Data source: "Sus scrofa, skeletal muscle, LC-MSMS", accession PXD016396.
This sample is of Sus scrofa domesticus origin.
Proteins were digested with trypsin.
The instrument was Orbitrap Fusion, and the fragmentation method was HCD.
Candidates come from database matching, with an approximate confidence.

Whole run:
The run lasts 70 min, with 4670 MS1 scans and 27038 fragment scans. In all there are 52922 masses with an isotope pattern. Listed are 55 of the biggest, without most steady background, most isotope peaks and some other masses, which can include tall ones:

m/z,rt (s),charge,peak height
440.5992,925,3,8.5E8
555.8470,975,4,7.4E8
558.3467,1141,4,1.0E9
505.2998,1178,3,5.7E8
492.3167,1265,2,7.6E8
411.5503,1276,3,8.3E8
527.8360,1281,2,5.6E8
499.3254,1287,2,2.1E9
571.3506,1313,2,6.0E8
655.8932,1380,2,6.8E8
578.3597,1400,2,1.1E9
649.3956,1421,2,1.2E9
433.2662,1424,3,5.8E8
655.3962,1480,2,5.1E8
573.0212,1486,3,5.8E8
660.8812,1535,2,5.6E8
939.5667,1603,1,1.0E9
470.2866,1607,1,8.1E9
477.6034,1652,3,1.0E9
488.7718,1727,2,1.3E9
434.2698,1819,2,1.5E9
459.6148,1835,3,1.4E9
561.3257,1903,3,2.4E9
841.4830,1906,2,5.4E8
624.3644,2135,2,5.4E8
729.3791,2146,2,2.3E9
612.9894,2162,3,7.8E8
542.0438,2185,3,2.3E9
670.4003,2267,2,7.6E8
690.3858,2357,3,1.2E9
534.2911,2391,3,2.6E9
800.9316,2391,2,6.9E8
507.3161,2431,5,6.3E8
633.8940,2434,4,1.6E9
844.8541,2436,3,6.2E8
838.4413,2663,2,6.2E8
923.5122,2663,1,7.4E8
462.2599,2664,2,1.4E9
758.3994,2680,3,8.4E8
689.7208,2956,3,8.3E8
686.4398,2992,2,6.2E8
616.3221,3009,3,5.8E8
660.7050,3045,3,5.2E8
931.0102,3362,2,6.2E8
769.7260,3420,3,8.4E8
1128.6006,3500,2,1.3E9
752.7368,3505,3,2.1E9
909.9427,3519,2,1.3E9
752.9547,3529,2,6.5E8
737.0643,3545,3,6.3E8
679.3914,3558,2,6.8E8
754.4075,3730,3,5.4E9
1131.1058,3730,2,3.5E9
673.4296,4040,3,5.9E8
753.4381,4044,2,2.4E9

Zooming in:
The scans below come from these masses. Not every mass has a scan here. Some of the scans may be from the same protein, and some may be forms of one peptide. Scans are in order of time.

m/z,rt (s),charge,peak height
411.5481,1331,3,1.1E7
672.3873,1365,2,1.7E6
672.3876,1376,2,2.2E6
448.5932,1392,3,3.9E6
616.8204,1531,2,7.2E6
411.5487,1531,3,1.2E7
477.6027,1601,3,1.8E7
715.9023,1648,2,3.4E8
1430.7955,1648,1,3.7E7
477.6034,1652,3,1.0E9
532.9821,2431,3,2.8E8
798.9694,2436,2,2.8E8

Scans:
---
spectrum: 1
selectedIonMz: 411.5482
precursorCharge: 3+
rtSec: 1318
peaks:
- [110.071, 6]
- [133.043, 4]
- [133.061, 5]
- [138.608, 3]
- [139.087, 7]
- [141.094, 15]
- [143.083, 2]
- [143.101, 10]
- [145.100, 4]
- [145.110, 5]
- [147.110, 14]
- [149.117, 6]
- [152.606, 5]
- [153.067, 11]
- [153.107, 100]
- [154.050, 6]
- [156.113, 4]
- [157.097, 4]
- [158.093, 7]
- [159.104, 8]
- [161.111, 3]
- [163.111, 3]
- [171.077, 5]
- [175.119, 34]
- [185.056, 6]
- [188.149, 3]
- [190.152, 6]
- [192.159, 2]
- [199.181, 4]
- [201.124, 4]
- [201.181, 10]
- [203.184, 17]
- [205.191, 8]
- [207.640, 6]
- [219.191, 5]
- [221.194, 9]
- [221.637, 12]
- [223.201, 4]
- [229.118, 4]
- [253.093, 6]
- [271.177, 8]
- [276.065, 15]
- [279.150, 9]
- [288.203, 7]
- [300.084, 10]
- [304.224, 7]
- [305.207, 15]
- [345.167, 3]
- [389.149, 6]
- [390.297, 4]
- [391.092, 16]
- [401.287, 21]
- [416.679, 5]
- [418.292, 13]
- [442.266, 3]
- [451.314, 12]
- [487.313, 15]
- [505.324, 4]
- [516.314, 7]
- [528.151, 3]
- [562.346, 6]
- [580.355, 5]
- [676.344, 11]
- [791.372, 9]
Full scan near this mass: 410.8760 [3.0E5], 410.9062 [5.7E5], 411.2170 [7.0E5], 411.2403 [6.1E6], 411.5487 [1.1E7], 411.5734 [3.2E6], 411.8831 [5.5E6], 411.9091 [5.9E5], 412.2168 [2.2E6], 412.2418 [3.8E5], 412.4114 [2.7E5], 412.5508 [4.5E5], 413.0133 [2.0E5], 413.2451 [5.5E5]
ID: [iTRAQ8plex]-HDC[Carbamidomethyl]DLLR
Confidence: very strong, 99%
Assignments:
m/z 175.12: y(1)
m/z 288.20: y(2)
m/z 401.29: y(3)
m/z 516.31: y(4)
m/z 676.34: y(5)
m/z 791.37: y(6)
m/z 442.27: b(1)
m/z 221.64: b(1)²⁺
m/z 279.15: b(2)²⁺
m/z 416.68: b(4)²⁺
m/z 158.09: y(1)-NH3
m/z 271.18: y(2)-NH3
m/z 389.15: C[Carbamidomethyl]DL internal
m/z 391.09: DC[Carbamidomethyl]D internal
m/z 110.07: immonium H
m/z 133.04: immonium C(cam)

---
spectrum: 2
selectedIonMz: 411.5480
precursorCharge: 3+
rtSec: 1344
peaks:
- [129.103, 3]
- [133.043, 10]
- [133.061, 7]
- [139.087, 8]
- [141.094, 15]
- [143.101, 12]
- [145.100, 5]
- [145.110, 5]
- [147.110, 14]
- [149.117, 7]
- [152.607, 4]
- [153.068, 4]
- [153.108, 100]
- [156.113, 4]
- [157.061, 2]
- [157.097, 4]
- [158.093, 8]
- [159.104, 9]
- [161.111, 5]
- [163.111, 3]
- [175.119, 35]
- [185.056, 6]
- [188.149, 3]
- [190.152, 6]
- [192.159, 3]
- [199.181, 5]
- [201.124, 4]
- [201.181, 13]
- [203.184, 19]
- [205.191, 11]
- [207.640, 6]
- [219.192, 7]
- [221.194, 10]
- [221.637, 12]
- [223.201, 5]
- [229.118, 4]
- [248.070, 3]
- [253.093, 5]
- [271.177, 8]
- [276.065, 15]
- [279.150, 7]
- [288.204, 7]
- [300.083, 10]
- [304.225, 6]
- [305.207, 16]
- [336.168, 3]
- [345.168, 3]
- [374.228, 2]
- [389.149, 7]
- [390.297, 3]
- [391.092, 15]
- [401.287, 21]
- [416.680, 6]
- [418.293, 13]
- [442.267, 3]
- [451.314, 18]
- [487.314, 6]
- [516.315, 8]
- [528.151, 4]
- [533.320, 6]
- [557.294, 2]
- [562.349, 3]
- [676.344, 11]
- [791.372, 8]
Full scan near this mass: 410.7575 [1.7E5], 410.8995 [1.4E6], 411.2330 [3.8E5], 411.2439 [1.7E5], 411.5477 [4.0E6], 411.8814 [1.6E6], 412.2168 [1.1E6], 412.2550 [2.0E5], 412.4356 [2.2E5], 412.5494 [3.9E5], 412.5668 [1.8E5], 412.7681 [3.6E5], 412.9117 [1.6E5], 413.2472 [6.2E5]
Same precursor as scan 1 and at about the same time. Recurring here: scan 1's b(2)²⁺, b(4)²⁺, y(1), y(2), y(3), y(4), y(5) and y(6).
ID: [iTRAQ8plex]-HDC[Carbamidomethyl]DLLR
Confidence: very strong, 99%
Assignments:
m/z 175.12: y(1)
m/z 288.20: y(2)
m/z 401.29: y(3)
m/z 516.32: y(4)
m/z 676.34: y(5)
m/z 791.37: y(6)
m/z 442.27: b(1)
m/z 221.64: b(1)²⁺
m/z 557.29: b(2)
m/z 279.15: b(2)²⁺
m/z 416.68: b(4)²⁺
m/z 158.09: y(1)-NH3
m/z 271.18: y(2)-NH3
m/z 389.15: C[Carbamidomethyl]DL internal
m/z 391.09: DC[Carbamidomethyl]D internal
m/z 133.04: immonium C(cam)

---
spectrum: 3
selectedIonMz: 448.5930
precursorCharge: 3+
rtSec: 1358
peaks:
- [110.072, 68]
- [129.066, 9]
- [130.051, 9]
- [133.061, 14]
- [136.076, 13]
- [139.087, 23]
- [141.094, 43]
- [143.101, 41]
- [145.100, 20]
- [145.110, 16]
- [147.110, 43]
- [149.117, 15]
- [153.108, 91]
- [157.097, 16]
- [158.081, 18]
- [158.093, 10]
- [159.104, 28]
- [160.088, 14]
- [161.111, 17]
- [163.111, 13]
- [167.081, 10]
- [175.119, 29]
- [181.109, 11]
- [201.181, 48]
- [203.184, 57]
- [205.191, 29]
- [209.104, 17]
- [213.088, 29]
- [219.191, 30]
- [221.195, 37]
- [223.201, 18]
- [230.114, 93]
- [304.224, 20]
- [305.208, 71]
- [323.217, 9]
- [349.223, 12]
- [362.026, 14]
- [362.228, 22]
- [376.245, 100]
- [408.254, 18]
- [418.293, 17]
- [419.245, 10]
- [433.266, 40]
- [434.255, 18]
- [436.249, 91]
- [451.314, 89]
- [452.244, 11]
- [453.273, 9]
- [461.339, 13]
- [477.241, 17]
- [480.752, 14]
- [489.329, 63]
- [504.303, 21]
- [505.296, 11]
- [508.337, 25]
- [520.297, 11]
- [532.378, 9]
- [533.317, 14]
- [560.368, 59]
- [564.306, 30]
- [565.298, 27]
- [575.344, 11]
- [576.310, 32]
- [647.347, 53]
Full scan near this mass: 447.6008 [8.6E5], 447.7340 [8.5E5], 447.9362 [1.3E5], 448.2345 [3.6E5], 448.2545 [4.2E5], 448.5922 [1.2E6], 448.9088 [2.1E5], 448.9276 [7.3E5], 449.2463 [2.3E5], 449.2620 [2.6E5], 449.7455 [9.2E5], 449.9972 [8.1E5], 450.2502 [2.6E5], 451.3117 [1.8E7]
ID: [iTRAQ8plex]-ALAHAVQSSR
Confidence: very strong, 99%
Assignments:
m/z 175.12: y(1)
m/z 477.24: y(4)
m/z 576.31: y(5)
m/z 647.35: y(6)
m/z 376.25: b(1)
m/z 489.33: b(2)
m/z 560.37: b(3)
m/z 349.22: b(4)²⁺
m/z 158.09: y(1)-NH3
m/z 461.34: a(2)
m/z 532.38: a(3)
m/z 110.07: immonium H

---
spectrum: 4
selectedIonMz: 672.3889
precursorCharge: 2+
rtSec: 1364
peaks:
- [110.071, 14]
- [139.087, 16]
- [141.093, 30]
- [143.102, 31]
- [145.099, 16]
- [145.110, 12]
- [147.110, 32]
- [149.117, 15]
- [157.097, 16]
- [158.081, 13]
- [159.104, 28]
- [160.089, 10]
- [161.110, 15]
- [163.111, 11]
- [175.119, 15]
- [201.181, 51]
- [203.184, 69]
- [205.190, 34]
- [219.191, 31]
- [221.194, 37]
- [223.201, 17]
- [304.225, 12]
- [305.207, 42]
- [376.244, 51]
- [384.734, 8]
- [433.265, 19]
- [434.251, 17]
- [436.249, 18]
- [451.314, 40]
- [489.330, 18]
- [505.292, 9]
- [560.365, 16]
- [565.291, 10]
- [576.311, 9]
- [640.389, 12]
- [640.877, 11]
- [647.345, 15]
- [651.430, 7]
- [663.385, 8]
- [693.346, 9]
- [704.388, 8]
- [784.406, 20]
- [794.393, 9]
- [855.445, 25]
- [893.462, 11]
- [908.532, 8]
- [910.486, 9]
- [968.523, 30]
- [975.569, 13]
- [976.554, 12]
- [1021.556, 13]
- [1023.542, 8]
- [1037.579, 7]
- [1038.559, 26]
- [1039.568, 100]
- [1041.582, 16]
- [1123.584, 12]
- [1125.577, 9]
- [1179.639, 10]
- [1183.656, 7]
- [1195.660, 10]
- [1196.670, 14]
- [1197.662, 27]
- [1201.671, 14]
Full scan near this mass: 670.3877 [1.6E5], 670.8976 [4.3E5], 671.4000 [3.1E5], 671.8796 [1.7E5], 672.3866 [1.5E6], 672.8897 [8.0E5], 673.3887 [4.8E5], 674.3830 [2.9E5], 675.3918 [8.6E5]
Same neutral mass as scan 3, at another charge and at about the same time. Shared peaks include scan 3's b(1), b(2), b(3), y(1), y(5) and y(6).
ID: [iTRAQ8plex]-ALAHAVQSSR
Confidence: very strong, 99%
Assignments:
m/z 175.12: y(1)
m/z 576.31: y(5)
m/z 647.35: y(6)
m/z 784.41: y(7)
m/z 855.45: y(8)
m/z 968.52: y(9)
m/z 376.24: b(1)
m/z 489.33: b(2)
m/z 560.37: b(3)
m/z 384.73: b(5)²⁺
m/z 663.39: precursor-H2O²⁺
m/z 110.07: immonium H

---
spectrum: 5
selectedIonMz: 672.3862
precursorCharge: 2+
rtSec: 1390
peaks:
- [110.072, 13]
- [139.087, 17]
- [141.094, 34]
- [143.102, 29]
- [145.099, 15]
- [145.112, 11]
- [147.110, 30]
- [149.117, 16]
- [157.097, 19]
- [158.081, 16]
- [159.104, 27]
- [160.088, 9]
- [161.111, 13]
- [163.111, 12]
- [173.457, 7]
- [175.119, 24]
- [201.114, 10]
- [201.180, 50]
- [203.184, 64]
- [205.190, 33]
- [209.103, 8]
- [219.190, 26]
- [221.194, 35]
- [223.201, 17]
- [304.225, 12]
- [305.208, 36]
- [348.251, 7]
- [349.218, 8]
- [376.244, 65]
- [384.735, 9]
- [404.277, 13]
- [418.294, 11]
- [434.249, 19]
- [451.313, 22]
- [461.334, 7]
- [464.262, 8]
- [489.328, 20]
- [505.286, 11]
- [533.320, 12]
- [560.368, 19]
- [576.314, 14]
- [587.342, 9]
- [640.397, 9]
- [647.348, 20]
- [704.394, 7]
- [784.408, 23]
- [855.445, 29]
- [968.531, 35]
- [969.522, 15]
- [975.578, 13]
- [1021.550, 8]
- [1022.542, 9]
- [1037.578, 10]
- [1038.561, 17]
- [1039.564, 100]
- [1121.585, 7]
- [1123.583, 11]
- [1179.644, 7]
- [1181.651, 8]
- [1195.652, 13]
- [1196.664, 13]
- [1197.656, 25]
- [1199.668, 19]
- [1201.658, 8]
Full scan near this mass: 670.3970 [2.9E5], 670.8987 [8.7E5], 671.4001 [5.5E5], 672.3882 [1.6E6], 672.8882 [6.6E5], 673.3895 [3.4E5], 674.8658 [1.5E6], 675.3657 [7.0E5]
The same neutral mass as scan 3, in a different charge state. The peaks in common include scan 3's b(1), b(2), b(3), y(1), y(5) and y(6).
ID: [iTRAQ8plex]-ALAHAVQSSR
Confidence: very strong, 99%
Assignments:
m/z 175.12: y(1)
m/z 576.31: y(5)
m/z 647.35: y(6)
m/z 784.41: y(7)
m/z 855.45: y(8)
m/z 968.53: y(9)
m/z 376.24: b(1)
m/z 489.33: b(2)
m/z 560.37: b(3)
m/z 384.74: b(5)²⁺
m/z 348.25: a(1)
m/z 461.33: a(2)
m/z 110.07: immonium H

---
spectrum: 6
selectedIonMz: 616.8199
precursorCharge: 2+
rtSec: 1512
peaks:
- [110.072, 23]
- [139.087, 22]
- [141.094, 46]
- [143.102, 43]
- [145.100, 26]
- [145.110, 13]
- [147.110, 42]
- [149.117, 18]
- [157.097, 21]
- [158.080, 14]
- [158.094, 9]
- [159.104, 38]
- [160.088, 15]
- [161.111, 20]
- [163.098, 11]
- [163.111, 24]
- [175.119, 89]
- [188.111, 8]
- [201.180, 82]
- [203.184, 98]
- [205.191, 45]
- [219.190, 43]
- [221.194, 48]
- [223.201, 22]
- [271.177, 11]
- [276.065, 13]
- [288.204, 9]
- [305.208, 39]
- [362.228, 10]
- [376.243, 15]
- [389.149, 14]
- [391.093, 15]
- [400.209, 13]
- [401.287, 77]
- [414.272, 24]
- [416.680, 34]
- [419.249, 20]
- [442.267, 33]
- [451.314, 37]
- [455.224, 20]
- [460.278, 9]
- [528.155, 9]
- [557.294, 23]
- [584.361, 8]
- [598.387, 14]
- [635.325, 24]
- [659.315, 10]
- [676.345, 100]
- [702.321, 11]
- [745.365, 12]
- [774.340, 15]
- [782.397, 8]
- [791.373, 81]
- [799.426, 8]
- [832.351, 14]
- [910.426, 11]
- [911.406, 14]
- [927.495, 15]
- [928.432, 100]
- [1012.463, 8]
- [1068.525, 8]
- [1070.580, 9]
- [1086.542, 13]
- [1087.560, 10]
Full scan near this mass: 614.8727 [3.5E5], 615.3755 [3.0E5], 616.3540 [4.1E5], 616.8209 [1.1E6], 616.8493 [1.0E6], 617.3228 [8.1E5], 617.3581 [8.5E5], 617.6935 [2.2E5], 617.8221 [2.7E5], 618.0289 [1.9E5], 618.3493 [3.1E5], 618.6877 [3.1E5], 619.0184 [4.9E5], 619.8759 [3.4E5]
Same neutral mass as scan 1, at another charge, but 3 min later. Shared peaks include that scan's b(1), b(4)²⁺, y(1), y(2), y(3), y(5) and y(6).
ID: [iTRAQ8plex]-HDC[Carbamidomethyl]DLLR
Confidence: very strong, 98%
Assignments:
m/z 175.12: y(1)
m/z 288.20: y(2)
m/z 401.29: y(3)
m/z 676.35: y(5)
m/z 791.37: y(6)
m/z 442.27: b(1)
m/z 557.29: b(2)
m/z 832.35: b(4)
m/z 416.68: b(4)²⁺
m/z 158.09: y(1)-NH3
m/z 271.18: y(2)-NH3
m/z 659.32: y(5)-NH3
m/z 774.34: y(6)-NH3
m/z 414.27: a(1)
m/z 389.15: C[Carbamidomethyl]DL internal
m/z 391.09: DC[Carbamidomethyl]D internal
m/z 110.07: immonium H

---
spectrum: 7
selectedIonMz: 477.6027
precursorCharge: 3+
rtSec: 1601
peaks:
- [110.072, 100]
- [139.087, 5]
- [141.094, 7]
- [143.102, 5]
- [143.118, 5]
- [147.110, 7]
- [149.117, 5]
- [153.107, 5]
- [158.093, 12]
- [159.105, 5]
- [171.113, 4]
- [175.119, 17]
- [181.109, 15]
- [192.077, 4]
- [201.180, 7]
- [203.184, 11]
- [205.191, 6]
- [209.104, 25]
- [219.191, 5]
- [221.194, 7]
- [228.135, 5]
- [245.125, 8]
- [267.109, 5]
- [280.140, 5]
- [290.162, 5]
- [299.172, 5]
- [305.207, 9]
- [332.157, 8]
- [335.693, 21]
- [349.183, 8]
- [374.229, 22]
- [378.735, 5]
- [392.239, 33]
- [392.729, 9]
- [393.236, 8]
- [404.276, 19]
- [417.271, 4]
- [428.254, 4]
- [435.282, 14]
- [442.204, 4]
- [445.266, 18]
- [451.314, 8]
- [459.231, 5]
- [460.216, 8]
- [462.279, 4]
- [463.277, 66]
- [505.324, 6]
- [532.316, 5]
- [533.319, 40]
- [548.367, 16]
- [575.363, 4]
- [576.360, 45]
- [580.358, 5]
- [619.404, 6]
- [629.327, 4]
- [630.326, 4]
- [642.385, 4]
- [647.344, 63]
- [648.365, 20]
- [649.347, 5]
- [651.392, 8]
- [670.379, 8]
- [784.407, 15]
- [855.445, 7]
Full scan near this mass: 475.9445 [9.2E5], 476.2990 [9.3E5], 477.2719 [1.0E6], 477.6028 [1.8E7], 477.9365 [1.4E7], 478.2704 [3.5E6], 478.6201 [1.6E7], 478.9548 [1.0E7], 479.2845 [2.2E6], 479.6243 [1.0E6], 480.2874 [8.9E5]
Against scan 4, the neutral mass is about 87.02 Da heavier. Recurring here: that scan's y(1), y(6), y(7) and y(8). Shifted by that mass, divided by the ion's charge: that scan's b(1) to 463.28 (b(2) here), b(2) to 576.36 (b(3) here), b(5)²⁺ to 428.25 (b(6)²⁺ here).
ID: [iTRAQ8plex]-SALAHAVQSSR
Confidence: very strong, 99%
Assignments:
m/z 175.12: y(1)
m/z 349.18: y(3)
m/z 647.34: y(6)
m/z 784.41: y(7)
m/z 855.45: y(8)
m/z 392.24: b(1)
m/z 463.28: b(2)
m/z 576.36: b(3)
m/z 392.73: b(5)²⁺
m/z 428.25: b(6)²⁺
m/z 158.09: y(1)-NH3
m/z 245.13: y(2)-NH3
m/z 332.16: y(3)-NH3
m/z 459.23: y(4)-H2O
m/z 460.22: y(4)-NH3
m/z 280.14: y(5)-NH3²⁺
m/z 629.33: y(6)-H2O
m/z 630.33: y(6)-NH3
m/z 445.27: b(2)-H2O
m/z 435.28: a(2)
m/z 548.37: a(3)
m/z 143.12: AV-CO internal
m/z 171.11: AV internal
m/z 181.11: AH-CO internal
m/z 209.10: AH internal
m/z 228.14: VQ internal
m/z 299.17: AVQ internal
m/z 110.07: immonium H

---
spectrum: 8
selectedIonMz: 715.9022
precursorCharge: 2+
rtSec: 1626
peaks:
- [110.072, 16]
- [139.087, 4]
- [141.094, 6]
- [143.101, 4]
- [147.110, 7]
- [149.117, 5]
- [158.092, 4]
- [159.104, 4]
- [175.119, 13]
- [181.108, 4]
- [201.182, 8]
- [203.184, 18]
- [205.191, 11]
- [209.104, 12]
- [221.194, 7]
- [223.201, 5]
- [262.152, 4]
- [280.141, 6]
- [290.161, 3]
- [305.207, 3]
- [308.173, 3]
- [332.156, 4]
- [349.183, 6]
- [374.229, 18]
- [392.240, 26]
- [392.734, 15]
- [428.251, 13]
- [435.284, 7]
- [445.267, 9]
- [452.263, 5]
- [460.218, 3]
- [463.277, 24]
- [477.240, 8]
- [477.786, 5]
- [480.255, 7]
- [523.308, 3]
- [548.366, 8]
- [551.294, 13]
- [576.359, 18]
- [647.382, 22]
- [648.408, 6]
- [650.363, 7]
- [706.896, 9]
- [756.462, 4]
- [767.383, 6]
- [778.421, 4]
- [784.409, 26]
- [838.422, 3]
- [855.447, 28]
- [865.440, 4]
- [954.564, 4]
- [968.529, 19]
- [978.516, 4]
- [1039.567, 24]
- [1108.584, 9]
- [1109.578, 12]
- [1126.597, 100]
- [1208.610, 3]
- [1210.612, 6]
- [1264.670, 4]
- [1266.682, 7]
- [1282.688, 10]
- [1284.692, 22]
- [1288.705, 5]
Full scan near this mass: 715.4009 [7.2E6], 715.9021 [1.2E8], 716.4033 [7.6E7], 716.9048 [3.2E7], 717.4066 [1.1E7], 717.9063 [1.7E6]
The same neutral mass as scan 7, in a different charge state and at about the same time. The peaks in common include scan 7's b(2), b(3), b(5)²⁺, b(6)²⁺, y(1), y(3), y(7) and y(8).
ID: [iTRAQ8plex]-SALAHAVQSSR
Confidence: very strong, 99%
Assignments:
m/z 175.12: y(1)
m/z 262.15: y(2)
m/z 349.18: y(3)
m/z 477.24: y(4)
m/z 784.41: y(7)
m/z 855.45: y(8)
m/z 968.53: y(9)
m/z 1039.57: y(10)
m/z 392.24: b(1)
m/z 463.28: b(2)
m/z 576.36: b(3)
m/z 392.73: b(5)²⁺
m/z 428.25: b(6)²⁺
m/z 954.56: b(7)
m/z 477.79: b(7)²⁺
m/z 158.09: y(1)-NH3
m/z 332.16: y(3)-NH3
m/z 460.22: y(4)-NH3
m/z 280.14: y(5)-NH3²⁺
m/z 767.38: y(7)-NH3
m/z 838.42: y(8)-NH3
m/z 445.27: b(2)-H2O
m/z 435.28: a(2)
m/z 548.37: a(3)
m/z 706.90: precursor-H2O²⁺
m/z 181.11: AH-CO internal
m/z 209.10: AH internal
m/z 308.17: HAV internal
m/z 110.07: immonium H

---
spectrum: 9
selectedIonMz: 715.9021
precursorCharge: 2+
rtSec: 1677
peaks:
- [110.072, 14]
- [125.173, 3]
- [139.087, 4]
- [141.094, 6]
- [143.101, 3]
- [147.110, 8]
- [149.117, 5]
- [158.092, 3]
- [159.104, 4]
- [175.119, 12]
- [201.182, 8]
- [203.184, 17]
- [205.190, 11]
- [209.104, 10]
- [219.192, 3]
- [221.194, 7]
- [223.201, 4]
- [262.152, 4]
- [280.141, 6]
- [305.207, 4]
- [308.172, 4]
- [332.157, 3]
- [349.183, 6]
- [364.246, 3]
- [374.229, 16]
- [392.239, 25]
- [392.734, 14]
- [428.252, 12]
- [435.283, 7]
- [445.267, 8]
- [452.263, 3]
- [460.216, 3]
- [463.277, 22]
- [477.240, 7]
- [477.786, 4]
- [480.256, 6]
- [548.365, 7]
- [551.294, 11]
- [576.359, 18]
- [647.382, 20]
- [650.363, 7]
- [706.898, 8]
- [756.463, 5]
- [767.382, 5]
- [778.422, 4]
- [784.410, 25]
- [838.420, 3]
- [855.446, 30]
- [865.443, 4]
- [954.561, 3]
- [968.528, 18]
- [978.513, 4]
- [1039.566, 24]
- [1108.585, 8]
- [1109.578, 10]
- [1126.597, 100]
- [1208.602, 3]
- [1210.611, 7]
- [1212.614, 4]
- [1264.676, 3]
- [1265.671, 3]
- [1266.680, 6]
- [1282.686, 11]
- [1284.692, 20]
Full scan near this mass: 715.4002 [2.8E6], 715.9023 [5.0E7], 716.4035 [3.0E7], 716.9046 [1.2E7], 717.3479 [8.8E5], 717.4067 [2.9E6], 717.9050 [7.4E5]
Same precursor as scan 8. Recurring here: scan 8's y(1), y(2), y(3), y(4), y(7), y(8), y(9) and y(10).
ID: [iTRAQ8plex]-SALAHAVQSSR
Confidence: very strong, 99%
Assignments:
m/z 175.12: y(1)
m/z 262.15: y(2)
m/z 349.18: y(3)
m/z 477.24: y(4)
m/z 784.41: y(7)
m/z 855.45: y(8)
m/z 968.53: y(9)
m/z 1039.57: y(10)
m/z 392.24: b(1)
m/z 463.28: b(2)
m/z 576.36: b(3)
m/z 392.73: b(5)²⁺
m/z 428.25: b(6)²⁺
m/z 954.56: b(7)
m/z 477.79: b(7)²⁺
m/z 158.09: y(1)-NH3
m/z 332.16: y(3)-NH3
m/z 460.22: y(4)-NH3
m/z 280.14: y(5)-NH3²⁺
m/z 767.38: y(7)-NH3
m/z 838.42: y(8)-NH3
m/z 445.27: b(2)-H2O
m/z 364.25: a(1)
m/z 435.28: a(2)
m/z 548.37: a(3)
m/z 706.90: precursor-H2O²⁺
m/z 209.10: AH internal
m/z 308.17: HAV internal
m/z 110.07: immonium H

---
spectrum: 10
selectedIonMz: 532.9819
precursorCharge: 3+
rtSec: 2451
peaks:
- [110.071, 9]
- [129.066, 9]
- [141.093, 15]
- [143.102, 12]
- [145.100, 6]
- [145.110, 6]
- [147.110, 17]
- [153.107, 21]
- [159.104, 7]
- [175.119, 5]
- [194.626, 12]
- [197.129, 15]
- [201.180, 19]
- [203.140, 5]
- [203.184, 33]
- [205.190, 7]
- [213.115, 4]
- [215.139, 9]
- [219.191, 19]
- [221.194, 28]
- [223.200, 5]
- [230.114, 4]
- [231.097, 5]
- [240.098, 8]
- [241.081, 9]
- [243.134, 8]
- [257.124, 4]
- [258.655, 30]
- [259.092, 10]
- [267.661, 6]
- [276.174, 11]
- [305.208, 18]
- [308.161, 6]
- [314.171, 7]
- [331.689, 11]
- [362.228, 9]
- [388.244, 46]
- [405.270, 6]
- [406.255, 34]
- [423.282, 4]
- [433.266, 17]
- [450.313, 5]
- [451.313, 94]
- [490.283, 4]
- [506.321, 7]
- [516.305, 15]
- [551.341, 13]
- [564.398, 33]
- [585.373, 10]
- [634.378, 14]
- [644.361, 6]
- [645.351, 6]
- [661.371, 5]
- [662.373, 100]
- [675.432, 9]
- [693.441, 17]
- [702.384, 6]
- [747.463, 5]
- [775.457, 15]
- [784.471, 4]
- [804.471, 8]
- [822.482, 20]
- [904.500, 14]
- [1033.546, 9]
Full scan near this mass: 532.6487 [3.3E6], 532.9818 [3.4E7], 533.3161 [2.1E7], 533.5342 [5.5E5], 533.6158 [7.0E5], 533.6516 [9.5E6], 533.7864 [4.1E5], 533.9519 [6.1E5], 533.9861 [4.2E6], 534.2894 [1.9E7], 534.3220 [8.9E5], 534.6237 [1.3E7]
ID: [iTRAQ8plex]-TQQIEELK[iTRAQ8plex]
Confidence: weak, 50%
Could also be: [iTRAQ8plex]-TQQLEELK[iTRAQ8plex] [weak, 50%]
Mass alone cannot separate the I and L versions.
Assignments under the best match:
m/z 451.31: y(1)
m/z 564.40: y(2)
m/z 693.44: y(3)
m/z 822.48: y(4)
m/z 406.26: b(1)
m/z 662.37: b(3)
m/z 775.46: b(4)
m/z 904.50: b(5)
m/z 1033.55: b(6)
m/z 675.43: y(3)-H2O
m/z 804.47: y(4)-H2O
m/z 516.31: b(2)-H2O
m/z 644.36: b(3)-H2O
m/z 645.35: b(3)-NH3
m/z 506.32: a(2)
m/z 634.38: a(3)
m/z 747.46: a(4)
m/z 215.14: IE-CO internal
m/z 231.10: EE-CO internal
m/z 241.08: EE-H2O internal
m/z 243.13: IE internal
m/z 257.12: QQ internal
m/z 259.09: EE internal

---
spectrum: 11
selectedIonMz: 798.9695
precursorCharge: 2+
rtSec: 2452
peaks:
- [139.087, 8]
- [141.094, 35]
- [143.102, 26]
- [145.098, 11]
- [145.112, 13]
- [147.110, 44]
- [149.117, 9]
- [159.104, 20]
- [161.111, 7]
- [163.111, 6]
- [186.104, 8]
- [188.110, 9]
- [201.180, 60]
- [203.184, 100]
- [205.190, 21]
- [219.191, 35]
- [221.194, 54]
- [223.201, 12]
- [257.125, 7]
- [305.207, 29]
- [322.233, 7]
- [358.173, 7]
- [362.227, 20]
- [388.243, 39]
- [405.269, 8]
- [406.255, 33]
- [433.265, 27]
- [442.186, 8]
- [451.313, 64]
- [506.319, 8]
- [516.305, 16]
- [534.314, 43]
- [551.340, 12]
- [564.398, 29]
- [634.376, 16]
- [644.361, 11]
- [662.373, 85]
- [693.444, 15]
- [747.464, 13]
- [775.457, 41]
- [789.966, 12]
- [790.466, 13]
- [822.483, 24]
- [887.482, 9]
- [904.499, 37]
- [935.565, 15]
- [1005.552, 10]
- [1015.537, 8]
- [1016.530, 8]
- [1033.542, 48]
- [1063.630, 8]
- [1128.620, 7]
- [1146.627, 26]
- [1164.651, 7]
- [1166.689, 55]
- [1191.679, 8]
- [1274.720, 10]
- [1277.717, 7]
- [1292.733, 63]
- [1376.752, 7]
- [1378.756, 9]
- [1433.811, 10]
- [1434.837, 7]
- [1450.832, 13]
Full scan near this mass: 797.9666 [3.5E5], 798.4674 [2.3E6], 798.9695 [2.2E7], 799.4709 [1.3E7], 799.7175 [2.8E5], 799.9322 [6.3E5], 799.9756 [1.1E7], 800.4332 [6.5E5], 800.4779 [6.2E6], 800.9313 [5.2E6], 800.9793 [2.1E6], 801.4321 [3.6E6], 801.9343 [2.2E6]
ID: [iTRAQ8plex]-TQQIEELK[iTRAQ8plex]
Confidence: weak, 50%
Could also be: [iTRAQ8plex]-TQQLEELK[iTRAQ8plex] [weak, 50%]
Mass alone cannot separate the I and L versions.
Assignments under the best match:
m/z 451.31: y(1)
m/z 564.40: y(2)
m/z 693.44: y(3)
m/z 822.48: y(4)
m/z 935.57: y(5)
m/z 1063.63: y(6)
m/z 1191.68: y(7)
m/z 406.26: b(1)
m/z 534.31: b(2)
m/z 662.37: b(3)
m/z 775.46: b(4)
m/z 904.50: b(5)
m/z 1033.54: b(6)
m/z 1146.63: b(7)
m/z 516.31: b(2)-H2O
m/z 644.36: b(3)-H2O
m/z 887.48: b(5)-NH3
m/z 1015.54: b(6)-H2O
m/z 1128.62: b(7)-H2O
m/z 506.32: a(2)
m/z 634.38: a(3)
m/z 747.46: a(4)
m/z 1005.55: a(6)
m/z 789.97: precursor-H2O²⁺
m/z 257.13: QQ internal
m/z 790.47: precursor-H2O²⁺ M+1

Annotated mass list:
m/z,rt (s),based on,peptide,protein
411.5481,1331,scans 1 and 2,[iTRAQ8plex]-HDC[Carbamidomethyl]DLLR,MYH1 (or a close relative)
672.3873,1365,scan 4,[iTRAQ8plex]-ALAHAVQSSR,MYH1 (or a close relative)
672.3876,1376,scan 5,[iTRAQ8plex]-ALAHAVQSSR,MYH1 (or a close relative)
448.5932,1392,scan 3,[iTRAQ8plex]-ALAHAVQSSR,MYH1 (or a close relative)
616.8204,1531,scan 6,[iTRAQ8plex]-HDC[Carbamidomethyl]DLLR,MYH1 (or a close relative)
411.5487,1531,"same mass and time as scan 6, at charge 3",[iTRAQ8plex]-HDC[Carbamidomethyl]DLLR,MYH1 (or a close relative)
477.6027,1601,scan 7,[iTRAQ8plex]-SALAHAVQSSR,MYH1 (or a close relative)
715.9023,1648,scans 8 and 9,[iTRAQ8plex]-SALAHAVQSSR,MYH1 (or a close relative)
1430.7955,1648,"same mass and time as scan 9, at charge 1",[iTRAQ8plex]-SALAHAVQSSR,MYH1 (or a close relative)
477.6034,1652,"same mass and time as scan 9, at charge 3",[iTRAQ8plex]-SALAHAVQSSR,MYH1 (or a close relative)
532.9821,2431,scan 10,[iTRAQ8plex]-TQQIEELK[iTRAQ8plex] (I or L uncertain),MYH1 (or a close relative)
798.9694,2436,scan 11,[iTRAQ8plex]-TQQIEELK[iTRAQ8plex] (I or L uncertain),MYH1 (or a close relative)

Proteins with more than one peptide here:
- Scans 1, 2, 3, 4, 5, 6, 7, 8, 9, 10 and 11: 4 peptides of Myosin-1 (MYH1, Q9TV61). These scans cover residues 1313-1320 and 1331-1348 of its 1939 residues. Each could also come from a close relative.